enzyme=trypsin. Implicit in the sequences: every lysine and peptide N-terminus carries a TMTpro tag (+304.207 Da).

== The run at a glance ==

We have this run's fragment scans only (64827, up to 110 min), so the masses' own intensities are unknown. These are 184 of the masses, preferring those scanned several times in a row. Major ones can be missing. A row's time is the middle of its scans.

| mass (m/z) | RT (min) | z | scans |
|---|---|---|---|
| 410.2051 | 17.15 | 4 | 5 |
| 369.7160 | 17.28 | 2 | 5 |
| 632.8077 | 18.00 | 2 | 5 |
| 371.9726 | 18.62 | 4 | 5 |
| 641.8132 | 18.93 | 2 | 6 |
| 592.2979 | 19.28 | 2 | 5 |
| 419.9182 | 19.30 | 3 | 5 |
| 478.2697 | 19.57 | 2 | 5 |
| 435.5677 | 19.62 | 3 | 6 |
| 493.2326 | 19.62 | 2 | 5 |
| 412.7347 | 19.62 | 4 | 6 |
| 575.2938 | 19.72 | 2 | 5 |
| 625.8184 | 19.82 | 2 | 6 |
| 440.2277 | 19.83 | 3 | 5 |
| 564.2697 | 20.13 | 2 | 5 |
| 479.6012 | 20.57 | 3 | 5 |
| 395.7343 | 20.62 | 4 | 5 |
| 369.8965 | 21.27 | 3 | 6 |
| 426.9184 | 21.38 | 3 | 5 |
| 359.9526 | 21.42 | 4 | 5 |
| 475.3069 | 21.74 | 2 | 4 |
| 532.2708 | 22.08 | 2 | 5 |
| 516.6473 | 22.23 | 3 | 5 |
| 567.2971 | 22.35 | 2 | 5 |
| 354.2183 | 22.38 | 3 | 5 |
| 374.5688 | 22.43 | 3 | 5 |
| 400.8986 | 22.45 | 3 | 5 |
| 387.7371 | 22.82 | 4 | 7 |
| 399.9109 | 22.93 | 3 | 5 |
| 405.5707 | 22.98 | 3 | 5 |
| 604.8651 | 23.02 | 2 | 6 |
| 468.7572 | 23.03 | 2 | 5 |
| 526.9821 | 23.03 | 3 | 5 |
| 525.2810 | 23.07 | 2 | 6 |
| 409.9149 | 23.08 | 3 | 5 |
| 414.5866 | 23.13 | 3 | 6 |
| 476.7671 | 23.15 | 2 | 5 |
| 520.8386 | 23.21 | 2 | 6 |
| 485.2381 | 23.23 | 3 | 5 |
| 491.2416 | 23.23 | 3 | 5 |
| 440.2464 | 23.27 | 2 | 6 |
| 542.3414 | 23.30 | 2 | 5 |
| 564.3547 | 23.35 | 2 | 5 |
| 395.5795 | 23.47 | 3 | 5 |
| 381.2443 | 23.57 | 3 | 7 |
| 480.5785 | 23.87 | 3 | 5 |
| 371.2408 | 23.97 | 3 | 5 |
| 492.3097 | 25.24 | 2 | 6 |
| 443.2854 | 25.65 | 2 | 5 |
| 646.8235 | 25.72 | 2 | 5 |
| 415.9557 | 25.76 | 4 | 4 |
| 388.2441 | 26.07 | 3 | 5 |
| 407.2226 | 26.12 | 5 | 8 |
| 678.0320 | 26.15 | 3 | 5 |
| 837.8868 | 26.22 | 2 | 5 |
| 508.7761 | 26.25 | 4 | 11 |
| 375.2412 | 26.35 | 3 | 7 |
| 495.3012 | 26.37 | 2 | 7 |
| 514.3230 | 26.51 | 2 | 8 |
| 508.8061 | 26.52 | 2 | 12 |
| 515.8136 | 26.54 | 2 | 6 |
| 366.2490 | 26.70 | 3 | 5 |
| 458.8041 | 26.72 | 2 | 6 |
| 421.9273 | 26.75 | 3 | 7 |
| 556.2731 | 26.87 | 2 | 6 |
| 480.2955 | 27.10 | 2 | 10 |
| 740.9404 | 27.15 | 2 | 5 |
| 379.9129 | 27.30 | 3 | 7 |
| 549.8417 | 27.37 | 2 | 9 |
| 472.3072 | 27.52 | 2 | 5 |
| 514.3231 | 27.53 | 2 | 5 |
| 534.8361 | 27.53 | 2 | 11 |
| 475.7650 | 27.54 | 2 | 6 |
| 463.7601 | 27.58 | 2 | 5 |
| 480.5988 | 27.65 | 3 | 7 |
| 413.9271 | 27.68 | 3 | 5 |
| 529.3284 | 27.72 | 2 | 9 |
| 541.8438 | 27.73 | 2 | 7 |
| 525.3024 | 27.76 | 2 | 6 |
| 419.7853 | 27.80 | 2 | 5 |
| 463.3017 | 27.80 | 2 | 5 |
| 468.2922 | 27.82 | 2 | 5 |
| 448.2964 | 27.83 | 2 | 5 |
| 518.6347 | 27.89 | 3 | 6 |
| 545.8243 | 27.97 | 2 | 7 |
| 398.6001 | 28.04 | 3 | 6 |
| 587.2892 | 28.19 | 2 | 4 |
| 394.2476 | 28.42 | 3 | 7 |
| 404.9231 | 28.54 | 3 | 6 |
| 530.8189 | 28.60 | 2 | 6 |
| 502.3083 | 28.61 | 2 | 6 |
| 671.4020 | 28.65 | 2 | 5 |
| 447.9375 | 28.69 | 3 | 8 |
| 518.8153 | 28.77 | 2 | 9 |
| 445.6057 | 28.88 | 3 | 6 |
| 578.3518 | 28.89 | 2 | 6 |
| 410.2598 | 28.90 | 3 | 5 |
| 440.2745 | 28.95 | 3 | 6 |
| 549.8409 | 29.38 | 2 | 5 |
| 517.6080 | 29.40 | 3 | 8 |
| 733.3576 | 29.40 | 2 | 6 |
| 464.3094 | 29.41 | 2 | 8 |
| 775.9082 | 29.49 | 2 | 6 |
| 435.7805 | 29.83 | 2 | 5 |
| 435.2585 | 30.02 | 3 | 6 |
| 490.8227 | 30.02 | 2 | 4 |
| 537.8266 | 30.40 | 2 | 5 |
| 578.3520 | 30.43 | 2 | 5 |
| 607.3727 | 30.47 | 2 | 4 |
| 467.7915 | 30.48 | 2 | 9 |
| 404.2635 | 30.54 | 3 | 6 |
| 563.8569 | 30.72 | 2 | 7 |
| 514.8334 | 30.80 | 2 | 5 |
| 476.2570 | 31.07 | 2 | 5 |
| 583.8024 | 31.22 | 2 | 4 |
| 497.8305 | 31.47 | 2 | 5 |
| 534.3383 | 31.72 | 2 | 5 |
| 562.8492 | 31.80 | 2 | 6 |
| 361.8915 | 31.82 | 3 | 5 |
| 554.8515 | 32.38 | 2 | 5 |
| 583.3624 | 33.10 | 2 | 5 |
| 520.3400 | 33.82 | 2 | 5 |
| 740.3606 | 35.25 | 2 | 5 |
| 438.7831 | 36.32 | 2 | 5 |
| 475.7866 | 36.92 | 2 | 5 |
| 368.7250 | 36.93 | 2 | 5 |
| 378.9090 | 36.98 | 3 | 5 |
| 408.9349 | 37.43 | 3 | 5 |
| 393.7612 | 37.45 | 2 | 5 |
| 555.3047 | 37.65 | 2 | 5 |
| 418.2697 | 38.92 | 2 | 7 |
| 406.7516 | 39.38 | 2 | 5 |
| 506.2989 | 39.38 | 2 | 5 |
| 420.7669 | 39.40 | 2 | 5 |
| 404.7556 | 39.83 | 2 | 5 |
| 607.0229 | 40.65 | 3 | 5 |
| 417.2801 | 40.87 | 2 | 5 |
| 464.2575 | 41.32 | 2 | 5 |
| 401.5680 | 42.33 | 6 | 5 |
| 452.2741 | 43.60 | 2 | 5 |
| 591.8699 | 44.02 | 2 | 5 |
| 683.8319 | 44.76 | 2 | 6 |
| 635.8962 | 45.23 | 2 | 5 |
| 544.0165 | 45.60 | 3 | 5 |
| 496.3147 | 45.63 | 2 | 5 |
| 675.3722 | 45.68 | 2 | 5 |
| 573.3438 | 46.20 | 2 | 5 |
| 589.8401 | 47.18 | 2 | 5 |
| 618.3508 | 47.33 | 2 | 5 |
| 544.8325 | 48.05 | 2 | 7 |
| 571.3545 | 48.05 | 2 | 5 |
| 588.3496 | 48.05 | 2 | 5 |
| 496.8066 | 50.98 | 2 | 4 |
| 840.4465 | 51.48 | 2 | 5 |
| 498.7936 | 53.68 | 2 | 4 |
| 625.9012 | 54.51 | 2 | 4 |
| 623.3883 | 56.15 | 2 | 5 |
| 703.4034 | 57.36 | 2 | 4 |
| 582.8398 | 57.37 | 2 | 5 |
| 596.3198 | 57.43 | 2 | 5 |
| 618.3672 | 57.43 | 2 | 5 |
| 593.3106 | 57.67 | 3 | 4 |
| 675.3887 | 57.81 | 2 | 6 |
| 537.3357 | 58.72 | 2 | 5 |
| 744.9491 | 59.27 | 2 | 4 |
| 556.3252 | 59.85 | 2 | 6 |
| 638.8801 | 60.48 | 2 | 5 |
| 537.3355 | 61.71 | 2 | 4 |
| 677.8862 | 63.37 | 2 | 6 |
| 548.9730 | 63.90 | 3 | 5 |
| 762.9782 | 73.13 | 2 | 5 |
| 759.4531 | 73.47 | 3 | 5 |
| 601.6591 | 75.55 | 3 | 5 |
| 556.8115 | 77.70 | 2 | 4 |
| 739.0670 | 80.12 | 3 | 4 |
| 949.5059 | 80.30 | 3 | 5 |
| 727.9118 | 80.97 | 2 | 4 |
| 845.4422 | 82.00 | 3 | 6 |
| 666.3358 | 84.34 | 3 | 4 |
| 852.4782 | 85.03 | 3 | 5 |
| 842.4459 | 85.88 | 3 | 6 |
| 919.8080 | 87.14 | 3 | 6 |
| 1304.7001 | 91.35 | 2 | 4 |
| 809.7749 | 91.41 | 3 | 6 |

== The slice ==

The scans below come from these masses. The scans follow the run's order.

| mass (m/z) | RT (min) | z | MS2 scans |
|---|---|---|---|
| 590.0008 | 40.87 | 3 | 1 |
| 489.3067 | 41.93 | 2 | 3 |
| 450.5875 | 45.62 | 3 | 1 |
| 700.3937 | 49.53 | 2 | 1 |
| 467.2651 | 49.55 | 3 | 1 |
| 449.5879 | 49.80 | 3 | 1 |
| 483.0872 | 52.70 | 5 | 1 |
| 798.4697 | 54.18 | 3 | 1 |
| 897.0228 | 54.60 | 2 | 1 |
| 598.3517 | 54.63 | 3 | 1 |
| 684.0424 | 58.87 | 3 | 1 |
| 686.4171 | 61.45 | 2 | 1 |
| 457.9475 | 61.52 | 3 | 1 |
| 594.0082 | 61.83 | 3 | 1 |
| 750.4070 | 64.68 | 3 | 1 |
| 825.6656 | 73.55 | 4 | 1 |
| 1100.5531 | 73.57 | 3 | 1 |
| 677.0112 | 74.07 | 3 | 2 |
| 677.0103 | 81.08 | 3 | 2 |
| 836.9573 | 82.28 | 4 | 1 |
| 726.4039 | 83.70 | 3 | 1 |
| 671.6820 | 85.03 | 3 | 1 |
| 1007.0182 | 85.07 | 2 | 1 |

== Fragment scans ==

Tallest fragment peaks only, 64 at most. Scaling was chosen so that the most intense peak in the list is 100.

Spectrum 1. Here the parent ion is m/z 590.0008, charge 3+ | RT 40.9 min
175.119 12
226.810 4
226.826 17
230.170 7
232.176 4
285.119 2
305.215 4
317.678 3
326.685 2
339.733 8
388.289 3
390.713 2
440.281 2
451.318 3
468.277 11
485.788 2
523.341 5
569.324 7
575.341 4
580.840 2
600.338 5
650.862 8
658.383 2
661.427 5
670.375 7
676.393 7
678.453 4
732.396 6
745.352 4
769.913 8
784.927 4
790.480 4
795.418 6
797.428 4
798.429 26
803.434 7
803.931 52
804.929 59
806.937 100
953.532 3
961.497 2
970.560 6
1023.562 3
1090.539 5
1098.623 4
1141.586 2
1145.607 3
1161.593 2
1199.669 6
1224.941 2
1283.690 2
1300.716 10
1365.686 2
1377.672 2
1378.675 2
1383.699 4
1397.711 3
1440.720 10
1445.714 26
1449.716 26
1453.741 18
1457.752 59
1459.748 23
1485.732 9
Proposed peptide: YTTQYEAKR
Confidence: 99%
Alternatives: none
Peaks accounted for:
175.119  y(1)
305.215  cleaved tag
339.733  y(3)^2
440.281  a(1)
468.277  b(1)
485.788  y(5)^2
569.324  b(2)
600.338  y(7)^2
650.862  y(8)^2
661.427  y(3)-NH3
670.375  b(3)
678.453  y(3)
790.480  y(4)-NH3
798.429  b(4)
953.532  y(5)-NH3
961.497  b(5)
970.560  y(5)
1090.539  b(6)
1098.623  y(6)
1199.669  y(7)
1283.690  y(8)-NH3
1300.716  y(8)

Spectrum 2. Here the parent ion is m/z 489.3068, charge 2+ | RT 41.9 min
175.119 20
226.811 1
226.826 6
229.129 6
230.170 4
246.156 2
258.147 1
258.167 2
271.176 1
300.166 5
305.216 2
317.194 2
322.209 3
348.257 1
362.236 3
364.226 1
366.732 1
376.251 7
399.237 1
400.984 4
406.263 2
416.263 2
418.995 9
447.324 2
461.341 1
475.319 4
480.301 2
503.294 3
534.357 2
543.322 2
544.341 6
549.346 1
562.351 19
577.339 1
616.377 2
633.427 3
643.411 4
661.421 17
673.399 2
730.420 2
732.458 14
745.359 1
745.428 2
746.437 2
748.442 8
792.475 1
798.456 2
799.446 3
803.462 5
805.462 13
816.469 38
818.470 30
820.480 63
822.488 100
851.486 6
Proposed peptide: GLSVAAR
Confidence: 99%
Alternatives: none
Peaks accounted for:
175.119  y(1)
229.129  y(2)-NH3
246.156  y(2)
258.147  SVA internal
300.166  y(3)-NH3
305.216  cleaved tag
317.194  y(3)
362.236  b(1)
399.237  y(4)-NH3
416.263  y(4)
447.324  a(2)
475.319  b(2)
480.301  precursor-H2O^2
503.294  y(5)
534.357  a(3)
544.341  b(3)-H2O
562.351  b(3)
616.377  y(6)
633.427  a(4)
643.411  b(4)-H2O
661.421  b(4)
732.458  b(5)

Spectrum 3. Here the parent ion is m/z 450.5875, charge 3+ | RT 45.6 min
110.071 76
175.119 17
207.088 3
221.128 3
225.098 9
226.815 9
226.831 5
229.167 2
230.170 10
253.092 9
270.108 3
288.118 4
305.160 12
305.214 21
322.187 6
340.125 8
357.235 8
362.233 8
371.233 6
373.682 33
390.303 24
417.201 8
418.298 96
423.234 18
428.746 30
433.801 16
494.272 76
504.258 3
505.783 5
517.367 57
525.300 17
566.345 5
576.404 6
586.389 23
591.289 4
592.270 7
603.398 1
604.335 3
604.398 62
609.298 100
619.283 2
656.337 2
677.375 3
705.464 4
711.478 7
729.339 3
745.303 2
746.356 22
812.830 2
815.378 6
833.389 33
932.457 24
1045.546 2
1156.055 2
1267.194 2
Proposed peptide: LVSHDATFR
Confidence: 99%
Alternatives: none
Peaks accounted for:
110.071  imm(H)
175.119  y(1)
207.088  SH-H2O internal
225.098  SH internal
253.092  HD internal
270.108  DAT-H2O internal
288.118  DAT internal
305.160  y(2)-NH3
305.214  cleaved tag
322.187  y(2)
340.125  SHD internal
371.233  b(4)^2
373.682  y(6)^2
390.303  a(1)
417.201  y(7)^2
418.298  b(1)
423.234  y(3)
428.746  b(5)^2
494.272  y(4)
505.783  b(7)-H2O^2
517.367  b(2)
576.404  a(3)
586.389  b(3)-H2O
591.289  y(5)-H2O
592.270  y(5)-NH3
604.398  b(3)
609.298  y(5)
746.356  y(6)
815.378  y(7)-H2O
833.389  y(7)
932.457  y(8)

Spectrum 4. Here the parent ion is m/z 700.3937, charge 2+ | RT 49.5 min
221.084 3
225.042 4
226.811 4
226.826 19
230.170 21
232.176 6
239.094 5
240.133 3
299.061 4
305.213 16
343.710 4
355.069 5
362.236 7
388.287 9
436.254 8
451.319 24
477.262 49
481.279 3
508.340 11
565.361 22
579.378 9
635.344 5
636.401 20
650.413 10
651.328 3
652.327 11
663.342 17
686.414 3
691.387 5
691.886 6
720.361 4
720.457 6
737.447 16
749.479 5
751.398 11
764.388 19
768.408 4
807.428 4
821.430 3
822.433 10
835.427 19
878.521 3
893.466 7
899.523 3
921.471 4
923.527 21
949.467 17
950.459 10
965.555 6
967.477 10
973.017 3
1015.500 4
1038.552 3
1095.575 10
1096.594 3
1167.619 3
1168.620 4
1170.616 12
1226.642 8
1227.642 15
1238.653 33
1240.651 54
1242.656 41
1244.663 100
Proposed peptide: GDWTANK
Confidence: 99%
Alternatives: none
Peaks accounted for:
305.213  cleaved tag
362.236  b(1)
451.319  y(1)
477.262  b(2)
565.361  y(2)
635.344  a(3)
636.401  y(3)
663.342  b(3)
691.387  precursor-H2O^2
691.886  precursor-NH3^2
737.447  y(4)
764.388  b(4)
807.428  a(5)
835.427  b(5)
921.471  a(6)
923.527  y(5)
949.467  b(6)
1038.552  y(6)
Likely interfering peptide: MSEVAAGK, 2+, precursor 700.91. Ions: y(2) 508.340, y(3) 579.378, y(4) 650.413, b(3) 652.327, y(5) 749.479, b(4) 751.398, b(5) 822.433, y(6) 878.521, b(6) 893.466, y(7) 965.555

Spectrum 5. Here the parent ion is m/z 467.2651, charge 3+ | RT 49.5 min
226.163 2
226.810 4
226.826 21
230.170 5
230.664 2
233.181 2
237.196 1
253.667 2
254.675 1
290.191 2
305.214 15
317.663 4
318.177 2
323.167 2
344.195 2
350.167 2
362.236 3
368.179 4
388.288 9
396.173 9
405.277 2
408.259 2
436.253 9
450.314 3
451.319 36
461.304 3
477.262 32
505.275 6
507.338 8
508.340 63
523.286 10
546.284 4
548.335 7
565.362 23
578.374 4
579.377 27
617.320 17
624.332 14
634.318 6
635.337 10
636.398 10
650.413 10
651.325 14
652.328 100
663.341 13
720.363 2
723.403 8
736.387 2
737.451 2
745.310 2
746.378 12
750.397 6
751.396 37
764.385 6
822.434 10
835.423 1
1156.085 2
The same neutral mass as scan 4, at another charge and at about the same time. The peaks in common include scan 4's b(2), b(3), b(4), b(5), y(1), y(2), y(3) and y(4).
Proposed peptide: GDWTANK
Confidence: 99%
Alternatives: none
Peaks accounted for:
226.163  y(1)^2
305.214  cleaved tag
362.236  b(1)
451.319  y(1)
477.262  b(2)
548.335  y(2)-NH3
565.362  y(2)
636.398  y(3)
663.341  b(3)
737.451  y(4)
746.378  b(4)-H2O
764.385  b(4)
835.423  b(5)

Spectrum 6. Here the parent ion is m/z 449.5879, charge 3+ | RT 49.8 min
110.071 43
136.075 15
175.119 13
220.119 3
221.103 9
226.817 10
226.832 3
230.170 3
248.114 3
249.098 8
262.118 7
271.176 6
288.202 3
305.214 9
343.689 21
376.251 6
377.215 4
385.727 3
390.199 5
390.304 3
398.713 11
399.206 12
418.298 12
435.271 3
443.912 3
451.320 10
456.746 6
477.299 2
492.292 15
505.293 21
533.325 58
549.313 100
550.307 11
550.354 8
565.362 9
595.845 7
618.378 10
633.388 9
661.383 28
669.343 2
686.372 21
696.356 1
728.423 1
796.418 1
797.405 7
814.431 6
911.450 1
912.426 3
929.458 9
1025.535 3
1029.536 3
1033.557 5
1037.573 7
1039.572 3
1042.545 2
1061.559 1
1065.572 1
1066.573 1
Proposed peptide: LDQHGGFIR
Confidence: 99%
Alternatives: none
Peaks accounted for:
110.071  imm(H)
175.119  y(1)
262.118  GGF internal
271.176  y(2)-NH3
288.202  y(2)
305.214  cleaved tag
343.689  y(6)^2
390.304  a(1)
399.206  y(7)-NH3^2
418.298  b(1)
435.271  y(3)
443.912  precursor-NH3^3
456.746  b(6)^2
492.292  y(4)
533.325  b(2)
549.313  y(5)
633.388  a(3)
661.383  b(3)
669.343  y(6)-NH3
686.372  y(6)
797.405  y(7)-NH3
814.431  y(7)
911.450  y(8)-H2O
912.426  y(8)-NH3
929.458  y(8)

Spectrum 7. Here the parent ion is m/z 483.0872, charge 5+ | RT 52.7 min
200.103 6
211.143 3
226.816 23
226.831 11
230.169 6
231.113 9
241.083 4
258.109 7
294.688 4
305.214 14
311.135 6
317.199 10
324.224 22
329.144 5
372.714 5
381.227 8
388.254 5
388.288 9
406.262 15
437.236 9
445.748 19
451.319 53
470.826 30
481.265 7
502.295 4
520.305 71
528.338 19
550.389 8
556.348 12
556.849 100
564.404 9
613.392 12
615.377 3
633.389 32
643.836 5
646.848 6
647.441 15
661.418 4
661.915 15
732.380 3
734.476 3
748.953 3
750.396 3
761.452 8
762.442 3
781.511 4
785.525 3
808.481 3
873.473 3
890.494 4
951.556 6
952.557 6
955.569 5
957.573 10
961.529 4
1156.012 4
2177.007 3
Proposed peptide: TNLQEAQPLGN[+0.9840]GKK
Confidence: 99%
Alternatives: none
Peaks accounted for:
200.103  AQ internal
211.143  PL internal
258.109  QE internal
305.214  cleaved tag
311.135  QEA-H2O internal
329.144  QEA internal
406.262  b(1)
451.319  y(1)
470.826  y(3)^2
502.295  b(2)-H2O
520.305  b(2)
528.338  y(4)^2
556.849  y(5)^2
613.392  y(6)^2
615.377  b(3)-H2O
633.389  b(3)
661.915  y(7)^2
761.452  b(4)
890.494  b(5)
961.529  b(6)

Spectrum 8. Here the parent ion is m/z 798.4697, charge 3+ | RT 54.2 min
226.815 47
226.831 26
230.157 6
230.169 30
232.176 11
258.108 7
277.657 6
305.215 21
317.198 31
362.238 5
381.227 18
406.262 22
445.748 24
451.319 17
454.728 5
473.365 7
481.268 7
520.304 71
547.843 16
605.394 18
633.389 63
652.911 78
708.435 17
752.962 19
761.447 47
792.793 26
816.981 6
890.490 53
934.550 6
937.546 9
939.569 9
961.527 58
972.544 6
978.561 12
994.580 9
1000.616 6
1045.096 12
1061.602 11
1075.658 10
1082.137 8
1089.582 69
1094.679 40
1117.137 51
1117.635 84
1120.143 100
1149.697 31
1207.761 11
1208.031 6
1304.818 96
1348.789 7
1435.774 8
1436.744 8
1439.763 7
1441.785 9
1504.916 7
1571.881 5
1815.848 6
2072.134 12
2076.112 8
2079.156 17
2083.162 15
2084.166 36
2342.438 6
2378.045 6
Compared with scan 7, the neutral mass is about 18.01 Da lighter. The peaks in common include scan 7's b(1), b(2), b(3), b(4), b(5), b(6) and y(1). Shifted by that mass, divided by the ion's charge: that scan's y(5)^2 to 547.843, y(7)^2 to 652.911.
Proposed peptide: TNLQEAQPLGN[-17.0265]GKK
Confidence: 70%
Alternatives: other - 30%
Peaks accounted for:
258.108  QE internal
305.215  cleaved tag
406.262  b(1)
451.319  y(1)
520.304  b(2)
547.843  y(5)^2
605.394  a(3)
633.389  b(3)
652.911  y(7)^2
708.435  y(8)-NH3^2
761.447  b(4)
792.793  precursor-NH3^3
816.981  y(10)^2
890.490  b(5)
937.546  y(12)^2
961.527  b(6)
994.580  y(13)^2
1089.582  b(7)
1094.679  y(5)
1207.761  y(6)
1304.818  y(7)
1436.744  b(11)-NH3

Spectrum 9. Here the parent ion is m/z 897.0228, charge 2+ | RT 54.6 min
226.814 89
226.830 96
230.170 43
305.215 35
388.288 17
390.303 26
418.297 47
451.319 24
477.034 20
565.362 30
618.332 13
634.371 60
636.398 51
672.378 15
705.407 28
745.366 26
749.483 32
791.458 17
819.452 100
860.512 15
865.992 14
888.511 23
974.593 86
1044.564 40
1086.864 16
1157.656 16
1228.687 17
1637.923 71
Proposed peptide: ITDANPQIANK
Confidence: 99%
Alternatives: none
Peaks accounted for:
305.215  cleaved tag
390.303  a(1)
418.297  b(1)
451.319  y(1)
565.362  y(2)
634.371  b(3)
636.398  y(3)
705.407  b(4)
749.483  y(4)
791.458  a(5)
819.452  b(5)
860.512  y(5)-NH3
888.511  precursor-NH3^2
974.593  y(6)
1044.564  b(7)
1157.656  b(8)
1228.687  b(9)

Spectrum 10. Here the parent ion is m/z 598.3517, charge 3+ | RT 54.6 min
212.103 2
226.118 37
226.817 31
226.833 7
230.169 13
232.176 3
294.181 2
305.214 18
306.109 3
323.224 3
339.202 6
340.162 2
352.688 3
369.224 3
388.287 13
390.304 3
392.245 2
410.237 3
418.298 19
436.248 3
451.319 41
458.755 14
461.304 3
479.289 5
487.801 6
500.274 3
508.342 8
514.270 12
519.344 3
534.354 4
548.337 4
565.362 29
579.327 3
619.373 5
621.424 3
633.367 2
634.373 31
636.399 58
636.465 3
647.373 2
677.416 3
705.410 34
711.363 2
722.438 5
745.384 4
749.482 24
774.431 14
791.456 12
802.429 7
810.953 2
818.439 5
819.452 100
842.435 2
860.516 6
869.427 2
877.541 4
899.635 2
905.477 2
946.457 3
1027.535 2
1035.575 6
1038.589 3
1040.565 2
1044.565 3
Same neutral mass as scan 9, in a different charge state and at about the same time. Shared peaks include that scan's b(3), b(4), b(5), b(7), y(1), y(2), y(3) and y(4).
Proposed peptide: ITDANPQIANK
Confidence: 99%
Alternatives: none
Peaks accounted for:
212.103  NP internal
226.118  PQ internal
305.214  cleaved tag
339.202  PQI internal
340.162  NPQ internal
390.304  a(1)
410.237  PQIA internal
418.298  b(1)
451.319  y(1)
479.289  y(6)-NH3^2
487.801  y(6)^2
519.344  b(2)
548.337  y(2)-NH3
565.362  y(2)
619.373  y(3)-NH3
634.373  b(3)
636.399  y(3)
677.416  a(4)
705.410  b(4)
749.482  y(4)
791.456  a(5)
802.429  b(5)-NH3
819.452  b(5)
860.516  y(5)-NH3
877.541  y(5)
1027.535  b(7)-NH3
1044.565  b(7)

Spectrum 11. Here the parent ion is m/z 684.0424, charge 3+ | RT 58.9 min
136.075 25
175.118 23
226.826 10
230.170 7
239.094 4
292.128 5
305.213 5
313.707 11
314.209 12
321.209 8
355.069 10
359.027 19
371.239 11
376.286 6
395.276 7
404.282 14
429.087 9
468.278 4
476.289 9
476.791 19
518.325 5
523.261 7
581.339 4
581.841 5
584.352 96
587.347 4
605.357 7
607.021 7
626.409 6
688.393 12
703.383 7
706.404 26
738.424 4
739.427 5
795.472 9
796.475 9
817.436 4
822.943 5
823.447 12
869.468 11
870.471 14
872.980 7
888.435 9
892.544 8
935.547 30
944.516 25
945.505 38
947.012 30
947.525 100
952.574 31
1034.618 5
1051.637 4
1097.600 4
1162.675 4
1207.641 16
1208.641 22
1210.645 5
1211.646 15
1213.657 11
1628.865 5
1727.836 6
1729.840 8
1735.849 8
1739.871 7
Proposed peptide: FYKDENVELER
Confidence: 90%
Alternatives: none
Peaks accounted for:
136.075  imm(Y)
175.118  y(1)
305.213  cleaved tag
581.841  b(4)^2
587.347  a(2)
703.383  b(6)^2
817.436  b(8)^2
888.435  y(7)
1162.675  b(4)
Likely interfering peptide: VGGSTYQVPVEVRPVR, 3+, precursor 683.06. Ions: y(3) 371.239, b(3) 518.325, b(4) 605.357, y(5) 626.409, b(5) 706.404, b(6) 869.468

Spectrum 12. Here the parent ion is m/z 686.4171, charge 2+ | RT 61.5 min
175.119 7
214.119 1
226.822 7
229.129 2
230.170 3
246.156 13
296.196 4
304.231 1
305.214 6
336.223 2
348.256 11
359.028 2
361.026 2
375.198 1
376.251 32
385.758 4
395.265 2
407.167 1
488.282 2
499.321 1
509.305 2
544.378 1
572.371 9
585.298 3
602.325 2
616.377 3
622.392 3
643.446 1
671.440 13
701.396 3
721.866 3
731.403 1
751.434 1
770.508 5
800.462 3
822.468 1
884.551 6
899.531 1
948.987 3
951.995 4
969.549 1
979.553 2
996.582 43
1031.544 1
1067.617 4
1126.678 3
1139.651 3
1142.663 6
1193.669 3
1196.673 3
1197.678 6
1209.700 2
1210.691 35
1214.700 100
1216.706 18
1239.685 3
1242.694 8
Proposed peptide: APVVVNIEAR
Confidence: 99%
Alternatives: none
Peaks accounted for:
175.119  y(1)
229.129  y(2)-NH3
246.156  y(2)
296.196  PVV internal
305.214  cleaved tag
348.256  a(1)
375.198  y(3)
376.251  b(1)
395.265  PVVV internal
488.282  y(4)
509.305  PVVVN internal
544.378  a(3)
572.371  b(3)
585.298  y(5)-NH3
602.325  y(5)
622.392  PVVVNI internal
643.446  a(4)
671.440  b(4)
701.396  y(6)
770.508  b(5)
800.462  y(7)
884.551  b(6)
899.531  y(8)
979.553  y(9)-NH3
996.582  y(9)
1126.678  b(8)

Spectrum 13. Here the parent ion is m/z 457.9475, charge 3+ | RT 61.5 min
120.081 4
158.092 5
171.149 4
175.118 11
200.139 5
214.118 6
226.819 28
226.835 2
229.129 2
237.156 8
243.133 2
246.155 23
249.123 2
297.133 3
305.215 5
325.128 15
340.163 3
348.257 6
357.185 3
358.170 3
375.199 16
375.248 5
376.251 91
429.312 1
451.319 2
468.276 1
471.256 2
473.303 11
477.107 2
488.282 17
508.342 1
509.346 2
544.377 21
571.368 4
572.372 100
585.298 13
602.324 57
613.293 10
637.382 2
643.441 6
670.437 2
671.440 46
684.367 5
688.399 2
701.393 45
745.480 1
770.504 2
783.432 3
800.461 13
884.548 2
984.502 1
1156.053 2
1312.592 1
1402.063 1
The same neutral mass as scan 12, in a different charge state and at about the same time. The peaks in common include scan 12's b(6), y(1), y(2), y(3), y(4), y(5), y(6) and y(7).
Proposed peptide: APVVVNIEAR
Confidence: 99%
Alternatives: none
Peaks accounted for:
158.092  y(1)-NH3
175.118  y(1)
214.118  VN internal
229.129  y(2)-NH3
243.133  IE internal
246.155  y(2)
305.215  cleaved tag
348.257  a(1)
357.185  y(3)-H2O
358.170  y(3)-NH3
375.199  y(3)
376.251  b(1)
471.256  y(4)-NH3
473.303  b(2)
488.282  y(4)
544.377  a(3)
572.372  b(3)
585.298  y(5)-NH3
602.324  y(5)
643.441  a(4)
671.440  b(4)
684.367  y(6)-NH3
701.393  y(6)
770.504  b(5)
783.432  y(7)-NH3
800.461  y(7)
884.548  b(6)

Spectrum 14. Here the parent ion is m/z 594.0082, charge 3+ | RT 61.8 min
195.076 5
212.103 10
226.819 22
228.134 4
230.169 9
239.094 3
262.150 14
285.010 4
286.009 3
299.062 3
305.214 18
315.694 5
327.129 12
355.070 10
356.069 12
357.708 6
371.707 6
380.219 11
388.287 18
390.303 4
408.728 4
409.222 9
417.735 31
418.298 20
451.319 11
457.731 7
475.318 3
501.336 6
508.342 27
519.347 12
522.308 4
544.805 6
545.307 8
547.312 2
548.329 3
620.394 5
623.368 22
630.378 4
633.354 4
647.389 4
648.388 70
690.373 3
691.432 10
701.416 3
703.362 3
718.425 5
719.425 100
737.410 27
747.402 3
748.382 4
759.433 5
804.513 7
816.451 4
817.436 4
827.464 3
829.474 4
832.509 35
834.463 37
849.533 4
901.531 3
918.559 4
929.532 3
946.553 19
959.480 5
Proposed peptide: LTEALNPNDKG
Confidence: 99%
Alternatives: none
Peaks accounted for:
212.103  NP internal
228.134  LN internal
305.214  cleaved tag
327.129  PND internal
390.303  a(1)
408.728  y(5)-H2O^2
409.222  y(5)-NH3^2
417.735  y(5)^2
418.298  b(1)
501.336  b(2)-H2O
508.342  y(2)
519.347  b(2)
620.394  a(3)
623.368  y(3)
630.378  b(3)-H2O
648.388  b(3)
691.432  a(4)
701.416  b(4)-H2O
719.425  b(4)
737.410  y(4)
759.433  PNDK internal
804.513  a(5)
816.451  y(5)-H2O
817.436  y(5)-NH3
832.509  b(5)
834.463  y(5)
918.559  a(6)
929.532  b(6)-NH3
946.553  b(6)

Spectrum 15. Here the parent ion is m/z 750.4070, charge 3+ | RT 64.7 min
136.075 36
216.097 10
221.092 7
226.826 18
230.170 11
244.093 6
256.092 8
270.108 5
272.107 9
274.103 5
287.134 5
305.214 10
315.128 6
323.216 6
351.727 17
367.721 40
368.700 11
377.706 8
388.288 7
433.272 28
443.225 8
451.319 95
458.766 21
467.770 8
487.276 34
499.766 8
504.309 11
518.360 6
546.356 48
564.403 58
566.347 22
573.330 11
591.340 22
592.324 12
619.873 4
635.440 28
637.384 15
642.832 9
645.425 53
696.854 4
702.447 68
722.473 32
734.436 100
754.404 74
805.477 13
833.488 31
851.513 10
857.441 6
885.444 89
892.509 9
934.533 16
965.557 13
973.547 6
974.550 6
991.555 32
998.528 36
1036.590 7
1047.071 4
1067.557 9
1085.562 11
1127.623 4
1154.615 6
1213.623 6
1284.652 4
Proposed peptide: QASYMISQANESALK
Confidence: 99%
Alternatives: none
Peaks accounted for:
136.075  imm(Y)
216.097  SQ internal
244.093  NE internal
287.134  SQA internal
305.214  cleaved tag
315.128  ANE internal
433.272  b(1)
451.319  y(1)
504.309  b(2)
564.403  y(2)
573.330  b(3)-H2O
591.340  b(3)
635.440  y(3)
722.473  y(4)
754.404  b(4)
851.513  y(5)
885.444  b(5)
965.557  y(6)
998.528  b(6)
1036.590  y(7)
1067.557  b(7)-H2O
1085.562  b(7)
1213.623  b(8)
1284.652  b(9)

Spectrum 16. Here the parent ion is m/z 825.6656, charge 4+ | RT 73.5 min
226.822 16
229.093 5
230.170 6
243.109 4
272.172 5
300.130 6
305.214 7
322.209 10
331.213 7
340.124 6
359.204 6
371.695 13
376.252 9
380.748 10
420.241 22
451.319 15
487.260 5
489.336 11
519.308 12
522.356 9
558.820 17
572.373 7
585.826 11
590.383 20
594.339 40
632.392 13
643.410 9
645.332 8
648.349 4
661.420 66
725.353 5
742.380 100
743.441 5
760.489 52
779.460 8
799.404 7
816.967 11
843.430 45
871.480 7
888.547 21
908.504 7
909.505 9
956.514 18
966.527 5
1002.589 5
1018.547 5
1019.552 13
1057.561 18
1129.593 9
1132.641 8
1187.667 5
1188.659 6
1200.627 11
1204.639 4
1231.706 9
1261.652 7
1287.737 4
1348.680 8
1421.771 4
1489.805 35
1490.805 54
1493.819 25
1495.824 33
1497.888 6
Proposed peptide: ALTAVQNNAVDSGQDYSGFTLTPSAQSPR
Confidence: 99%
Alternatives: none
Peaks accounted for:
229.093  NN internal
243.109  QN internal
272.172  y(2)
300.130  NNA internal
305.214  cleaved tag
359.204  y(3)
371.695  y(7)^2
376.252  b(1)
487.260  y(4)
489.336  b(2)
572.373  b(3)-H2O
590.383  b(3)
643.410  b(4)-H2O
645.332  y(6)
661.420  b(4)
725.353  y(7)-NH3
742.380  y(7)
760.489  b(5)
843.430  y(8)
888.547  b(6)
956.514  y(9)
1002.589  b(7)
1057.561  y(10)
1187.667  b(9)
1204.639  y(11)
1261.652  y(12)
1348.680  y(13)

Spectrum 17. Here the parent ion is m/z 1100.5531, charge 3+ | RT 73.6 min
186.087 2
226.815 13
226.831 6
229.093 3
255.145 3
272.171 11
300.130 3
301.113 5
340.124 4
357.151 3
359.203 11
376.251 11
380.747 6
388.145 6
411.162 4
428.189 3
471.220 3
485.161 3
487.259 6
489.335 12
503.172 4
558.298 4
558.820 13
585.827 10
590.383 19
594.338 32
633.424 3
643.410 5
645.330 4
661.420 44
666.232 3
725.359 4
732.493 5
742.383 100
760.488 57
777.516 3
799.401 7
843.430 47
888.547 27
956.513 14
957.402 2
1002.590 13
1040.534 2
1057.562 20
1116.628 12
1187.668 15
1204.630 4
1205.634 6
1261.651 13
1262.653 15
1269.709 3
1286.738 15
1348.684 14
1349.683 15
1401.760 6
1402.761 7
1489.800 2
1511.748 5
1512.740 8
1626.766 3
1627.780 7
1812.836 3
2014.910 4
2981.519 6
Same neutral mass as scan 16, at another charge and at about the same time. The peaks in common include that scan's y(6), y(7), y(8), y(9), y(10), y(11), y(12) and y(13).
Proposed peptide: ALTAVQNNAVDSGQDYSGFTLTPSAQSPR
Confidence: 99%
Alternatives: none
Peaks accounted for:
186.087  NA internal
229.093  NN internal
255.145  y(2)-NH3
272.171  y(2)
300.130  NNA internal
301.113  GQD internal
357.151  QNN internal
359.203  y(3)
376.251  b(1)
388.145  DSGQ internal
428.189  QNNA internal
471.220  PSAQS internal
487.259  y(4)
489.335  b(2)
558.298  y(5)
590.383  b(3)
633.424  a(4)
643.410  b(4)-H2O
645.330  y(6)
661.420  b(4)
725.359  y(7)-NH3
732.493  a(5)
742.383  y(7)
760.488  b(5)
843.430  y(8)
888.547  b(6)
956.513  y(9)
1002.590  b(7)
1040.534  y(10)-NH3
1057.562  y(10)
1116.628  b(8)
1187.668  b(9)
1204.630  y(11)
1261.651  y(12)
1262.653  y(12) 13C
1269.709  b(10)-NH3
1286.738  b(10)
1348.684  y(13)
1349.683  y(13) 13C
1401.760  b(11)
1402.761  b(11) 13C
1511.748  y(14)
1512.740  y(14) 13C
1626.766  y(15)

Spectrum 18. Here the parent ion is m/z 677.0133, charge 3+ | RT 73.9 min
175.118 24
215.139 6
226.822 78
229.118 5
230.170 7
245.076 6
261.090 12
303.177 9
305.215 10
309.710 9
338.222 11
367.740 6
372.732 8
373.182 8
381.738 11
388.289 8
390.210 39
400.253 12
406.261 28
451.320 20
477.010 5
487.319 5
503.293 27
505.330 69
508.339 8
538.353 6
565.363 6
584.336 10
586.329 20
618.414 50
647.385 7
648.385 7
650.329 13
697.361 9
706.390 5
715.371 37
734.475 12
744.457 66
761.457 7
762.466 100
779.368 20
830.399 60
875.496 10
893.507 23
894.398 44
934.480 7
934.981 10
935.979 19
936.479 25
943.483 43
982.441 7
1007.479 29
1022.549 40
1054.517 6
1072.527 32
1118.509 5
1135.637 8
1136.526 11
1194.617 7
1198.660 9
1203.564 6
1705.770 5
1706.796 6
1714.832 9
Proposed peptide: TVLGSMELDEM[+15.9949]LSQR
Confidence: 99%
Alternatives: none
Peaks accounted for:
175.118  y(1)
229.118  LD internal
245.076  DE internal
261.090  ME internal
303.177  y(2)
305.215  cleaved tag
373.182  y(3)-NH3
390.210  y(3)
406.261  b(1)
487.319  b(2)-H2O
503.293  y(4)
505.330  b(2)
586.329  y(5)-CH4SO
618.414  b(3)
650.329  y(5)
715.371  y(6)-CH4SO
734.475  a(5)
744.457  b(5)-H2O
762.466  b(5)
779.368  y(6)
830.399  y(7)-CH4SO
875.496  b(6)-H2O
893.507  b(6)
894.398  y(7)
943.483  y(8)-CH4SO
1007.479  y(8)
1022.549  b(7)
1072.527  y(9)-CH4SO
1118.509  y(9)-H2O
1135.637  b(8)
1136.526  y(9)
1203.564  y(10)-CH4SO

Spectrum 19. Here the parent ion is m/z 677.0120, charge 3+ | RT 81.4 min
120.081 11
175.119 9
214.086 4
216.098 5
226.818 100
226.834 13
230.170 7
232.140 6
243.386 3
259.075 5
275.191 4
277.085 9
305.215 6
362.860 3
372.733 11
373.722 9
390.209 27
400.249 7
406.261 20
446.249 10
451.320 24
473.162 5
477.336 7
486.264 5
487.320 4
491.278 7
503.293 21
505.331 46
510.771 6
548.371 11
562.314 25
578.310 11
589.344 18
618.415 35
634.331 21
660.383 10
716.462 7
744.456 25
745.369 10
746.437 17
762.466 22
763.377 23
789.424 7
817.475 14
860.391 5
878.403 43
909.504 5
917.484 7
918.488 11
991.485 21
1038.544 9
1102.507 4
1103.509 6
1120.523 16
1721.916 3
The same precursor as scan 18, but 8 min later. A modification may sit on another residue here, which would move the fragments between the two sites. Shared peaks include scan 18's b(1), b(2), b(3), b(5), y(1), y(3) and y(4).
Proposed peptide: TVLGSM[+15.9949]ELDEMLSQR
Confidence: 99%
Alternatives: none
Peaks accounted for:
175.119  y(1)
216.098  SQ internal
259.075  M[+15.9949]E-H2O internal
277.085  M[+15.9949]E internal
305.215  cleaved tag
390.209  y(3)
406.261  b(1)
477.336  a(2)
486.264  y(4)-NH3
487.320  b(2)-H2O
503.293  y(4)
505.331  b(2)
618.415  b(3)
634.331  y(5)
744.456  b(5)-H2O
745.369  y(6)-H2O
762.466  b(5)
763.377  y(6)
860.391  y(7)-H2O
878.403  y(7)
909.504  b(6)
991.485  y(8)
1038.544  b(7)
1103.509  y(9)-NH3
1120.523  y(9)

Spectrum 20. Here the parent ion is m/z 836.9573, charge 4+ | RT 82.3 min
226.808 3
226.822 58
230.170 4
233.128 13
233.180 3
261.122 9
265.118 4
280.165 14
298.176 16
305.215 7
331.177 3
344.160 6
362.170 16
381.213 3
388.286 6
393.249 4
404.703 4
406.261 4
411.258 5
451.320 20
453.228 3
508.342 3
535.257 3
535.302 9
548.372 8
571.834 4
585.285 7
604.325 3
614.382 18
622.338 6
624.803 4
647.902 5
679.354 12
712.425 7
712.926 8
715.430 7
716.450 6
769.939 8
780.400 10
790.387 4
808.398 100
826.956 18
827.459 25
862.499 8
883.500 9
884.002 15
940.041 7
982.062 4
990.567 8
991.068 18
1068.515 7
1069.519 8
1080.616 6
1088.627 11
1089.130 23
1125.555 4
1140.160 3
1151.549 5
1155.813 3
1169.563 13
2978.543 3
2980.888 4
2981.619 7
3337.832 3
Proposed peptide: TESGEPYTPVTLLNDEKFTYK
Confidence: 99%
Alternatives: none
Peaks accounted for:
233.128  PY-CO internal
261.122  PY internal
265.118  YT internal
280.165  TPV-H2O internal
298.176  TPV internal
305.215  cleaved tag
344.160  PYT-H2O internal
362.170  PYT internal
406.261  b(1)
411.258  PVTL internal
451.320  y(1)
535.302  b(2)
604.325  b(3)-H2O
614.382  y(2)
622.338  b(3)
647.902  y(5)^2
679.354  b(4)
712.425  y(6)^2
712.926  y(6)^2 13C
715.430  y(3)
769.939  y(7)^2
780.400  a(5)
790.387  b(5)-H2O
808.398  b(5)
826.956  y(8)^2
827.459  y(8)^2 13C
862.499  y(4)
883.500  y(9)^2
884.002  y(9)^2 13C
940.041  y(10)^2
982.062  y(11)-NH3^2
990.567  y(11)^2
991.068  y(11)^2 13C
1068.515  b(7)
1069.519  b(7) 13C
1088.627  y(13)^2
1089.130  y(13)^2 13C
1151.549  b(8)-H2O
1169.563  b(8)

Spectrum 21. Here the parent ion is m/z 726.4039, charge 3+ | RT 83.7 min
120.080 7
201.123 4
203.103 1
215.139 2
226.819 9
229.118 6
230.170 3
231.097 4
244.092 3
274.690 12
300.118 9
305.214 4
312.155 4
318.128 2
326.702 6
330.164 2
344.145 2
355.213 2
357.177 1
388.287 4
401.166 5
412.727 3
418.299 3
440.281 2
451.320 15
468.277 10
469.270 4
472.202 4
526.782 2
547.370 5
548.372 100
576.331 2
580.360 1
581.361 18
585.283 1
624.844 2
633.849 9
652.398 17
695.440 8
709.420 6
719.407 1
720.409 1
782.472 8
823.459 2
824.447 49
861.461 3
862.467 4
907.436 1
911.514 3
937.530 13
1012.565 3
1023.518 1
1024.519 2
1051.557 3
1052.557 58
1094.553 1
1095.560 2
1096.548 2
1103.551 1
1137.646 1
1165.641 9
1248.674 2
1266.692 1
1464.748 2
Proposed peptide: YLAGDIDITESFPK
Confidence: 99%
Alternatives: none
Peaks accounted for:
120.080  imm(F)
201.123  DI-CO internal
203.103  TE-CO internal
215.139  IT internal
229.118  DI internal
231.097  TE internal
244.092  AGD internal
274.690  y(2)^2
300.118  TES-H2O internal
305.214  cleaved tag
312.155  DIT-H2O internal
318.128  TES internal
330.164  DIT internal
344.145  DID internal
357.177  LAGD internal
401.166  GDID internal
440.281  a(1)
451.320  y(1)
468.277  b(1)
548.372  y(2)
581.361  b(2)
652.398  b(3)
695.440  y(3)
709.420  b(4)
782.472  y(4)
824.447  b(5)
911.514  y(5)
937.530  b(6)
1012.565  y(6)
1052.557  b(7)
1137.646  a(8)
1165.641  b(8)
1248.674  b(9)-H2O
1266.692  b(9)
1464.748  b(11)-H2O

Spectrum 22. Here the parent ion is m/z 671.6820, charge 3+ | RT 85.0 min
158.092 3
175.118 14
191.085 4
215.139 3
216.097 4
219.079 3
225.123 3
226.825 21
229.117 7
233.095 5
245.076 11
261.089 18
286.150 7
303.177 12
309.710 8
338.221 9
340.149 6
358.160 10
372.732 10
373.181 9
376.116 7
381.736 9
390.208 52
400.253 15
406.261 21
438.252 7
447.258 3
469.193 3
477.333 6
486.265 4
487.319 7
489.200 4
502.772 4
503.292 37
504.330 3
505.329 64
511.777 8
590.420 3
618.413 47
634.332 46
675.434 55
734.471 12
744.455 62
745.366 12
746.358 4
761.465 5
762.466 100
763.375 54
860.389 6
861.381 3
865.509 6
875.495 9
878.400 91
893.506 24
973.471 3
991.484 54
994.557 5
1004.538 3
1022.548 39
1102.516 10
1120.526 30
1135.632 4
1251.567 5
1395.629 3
Against scan 19, this peptide measures about 15.99 Da lighter. Shared peaks include that scan's y(1), y(3), y(4), y(5), y(6), y(7), y(8) and y(9). Moved by the same mass: scan 19's b(6) to 893.506, b(7) to 1022.548.
Proposed peptide: TVLGSMELDEMLSQR
Confidence: 99%
Alternatives: none
Peaks accounted for:
158.092  y(1)-NH3
175.118  y(1)
191.085  SM-CO internal
216.097  SQ internal
219.079  SM internal
229.117  LD internal
233.095  ME-CO internal
245.076  DE internal
261.089  ME internal
286.150  y(2)-NH3
303.177  y(2)
340.149  ELD-H2O internal
358.160  ELD internal
373.181  y(3)-NH3
376.116  DEM internal
390.208  y(3)
406.261  b(1)
477.333  a(2)
486.265  y(4)-NH3
487.319  b(2)-H2O
489.200  MELD internal
503.292  y(4)
505.329  b(2)
590.420  a(3)
618.413  b(3)
634.332  y(5)
675.434  b(4)
734.471  a(5)
744.455  b(5)-H2O
745.366  y(6)-H2O
762.466  b(5)
763.375  y(6)
860.389  y(7)-H2O
861.381  y(7)-NH3
865.509  a(6)
875.495  b(6)-H2O
878.400  y(7)
893.506  b(6)
973.471  y(8)-H2O
991.484  y(8)
994.557  a(7)
1004.538  b(7)-H2O
1022.548  b(7)
1102.516  y(9)-H2O
1120.526  y(9)
1135.632  b(8)
1251.567  y(10)
1395.629  y(12)

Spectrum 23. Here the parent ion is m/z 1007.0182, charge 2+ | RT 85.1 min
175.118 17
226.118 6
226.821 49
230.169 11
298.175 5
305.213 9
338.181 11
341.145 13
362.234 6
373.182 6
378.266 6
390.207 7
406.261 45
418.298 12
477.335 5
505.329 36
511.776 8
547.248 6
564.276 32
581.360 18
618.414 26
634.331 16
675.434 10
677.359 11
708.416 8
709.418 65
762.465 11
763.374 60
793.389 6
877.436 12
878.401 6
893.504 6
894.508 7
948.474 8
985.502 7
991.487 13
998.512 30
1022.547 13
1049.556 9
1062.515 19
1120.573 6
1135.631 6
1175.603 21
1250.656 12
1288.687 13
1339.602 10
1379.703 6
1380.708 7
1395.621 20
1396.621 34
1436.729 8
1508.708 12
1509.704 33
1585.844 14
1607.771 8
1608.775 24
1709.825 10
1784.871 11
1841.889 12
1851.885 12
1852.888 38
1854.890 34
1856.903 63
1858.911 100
The same neutral mass as scan 22, in a different charge state and at about the same time. Recurring here: that scan's b(8), y(1), y(3), y(5), y(6), y(7), y(8) and y(12).
Proposed peptide: TVLGSMELDEMLSQR
Confidence: 99%
Alternatives: none
Peaks accounted for:
175.118  y(1)
305.213  cleaved tag
373.182  y(3)-NH3
378.266  a(1)
390.207  y(3)
406.261  b(1)
477.335  a(2)
505.329  b(2)
618.414  b(3)
634.331  y(5)
675.434  b(4)
762.465  b(5)
763.374  y(6)
878.401  y(7)
893.504  b(6)
894.508  b(6) 13C
991.487  y(8)
998.512  precursor-NH3^2
1022.547  b(7)
1135.631  b(8)
1250.656  b(9)
1379.703  b(10)
1380.708  b(10) 13C
1395.621  y(12)
1396.621  y(12) 13C
1508.708  y(13)
1607.771  y(14)

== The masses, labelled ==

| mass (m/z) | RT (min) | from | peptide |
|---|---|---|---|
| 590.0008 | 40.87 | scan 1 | YTTQYEAKR |
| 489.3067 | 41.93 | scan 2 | GLSVAAR |
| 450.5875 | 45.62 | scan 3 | LVSHDATFR |
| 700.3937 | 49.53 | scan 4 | GDWTANK |
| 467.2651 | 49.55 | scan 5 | GDWTANK |
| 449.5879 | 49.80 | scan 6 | LDQHGGFIR |
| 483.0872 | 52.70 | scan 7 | TNLQEAQPLGN[+0.9840]GKK |
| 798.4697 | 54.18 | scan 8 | TNLQEAQPLGN[-17.0265]GKK (uncertain) |
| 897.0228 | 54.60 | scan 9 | ITDANPQIANK |
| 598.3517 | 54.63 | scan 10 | ITDANPQIANK |
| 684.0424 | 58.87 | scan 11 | FYKDENVELER |
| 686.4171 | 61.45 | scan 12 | APVVVNIEAR |
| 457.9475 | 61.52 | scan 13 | APVVVNIEAR |
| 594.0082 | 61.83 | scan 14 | LTEALNPNDKG |
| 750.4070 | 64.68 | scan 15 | QASYMISQANESALK |
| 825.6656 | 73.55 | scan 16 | ALTAVQNNAVDSGQDYSGFTLTPSAQSPR |
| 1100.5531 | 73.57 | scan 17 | ALTAVQNNAVDSGQDYSGFTLTPSAQSPR |
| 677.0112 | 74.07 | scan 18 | TVLGSMELDEM[+15.9949]LSQR |
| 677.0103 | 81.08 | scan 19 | TVLGSM[+15.9949]ELDEMLSQR |
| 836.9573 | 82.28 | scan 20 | TESGEPYTPVTLLNDEKFTYK |
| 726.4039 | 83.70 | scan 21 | YLAGDIDITESFPK |
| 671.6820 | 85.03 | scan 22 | TVLGSMELDEMLSQR |
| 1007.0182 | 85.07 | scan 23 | TVLGSMELDEMLSQR |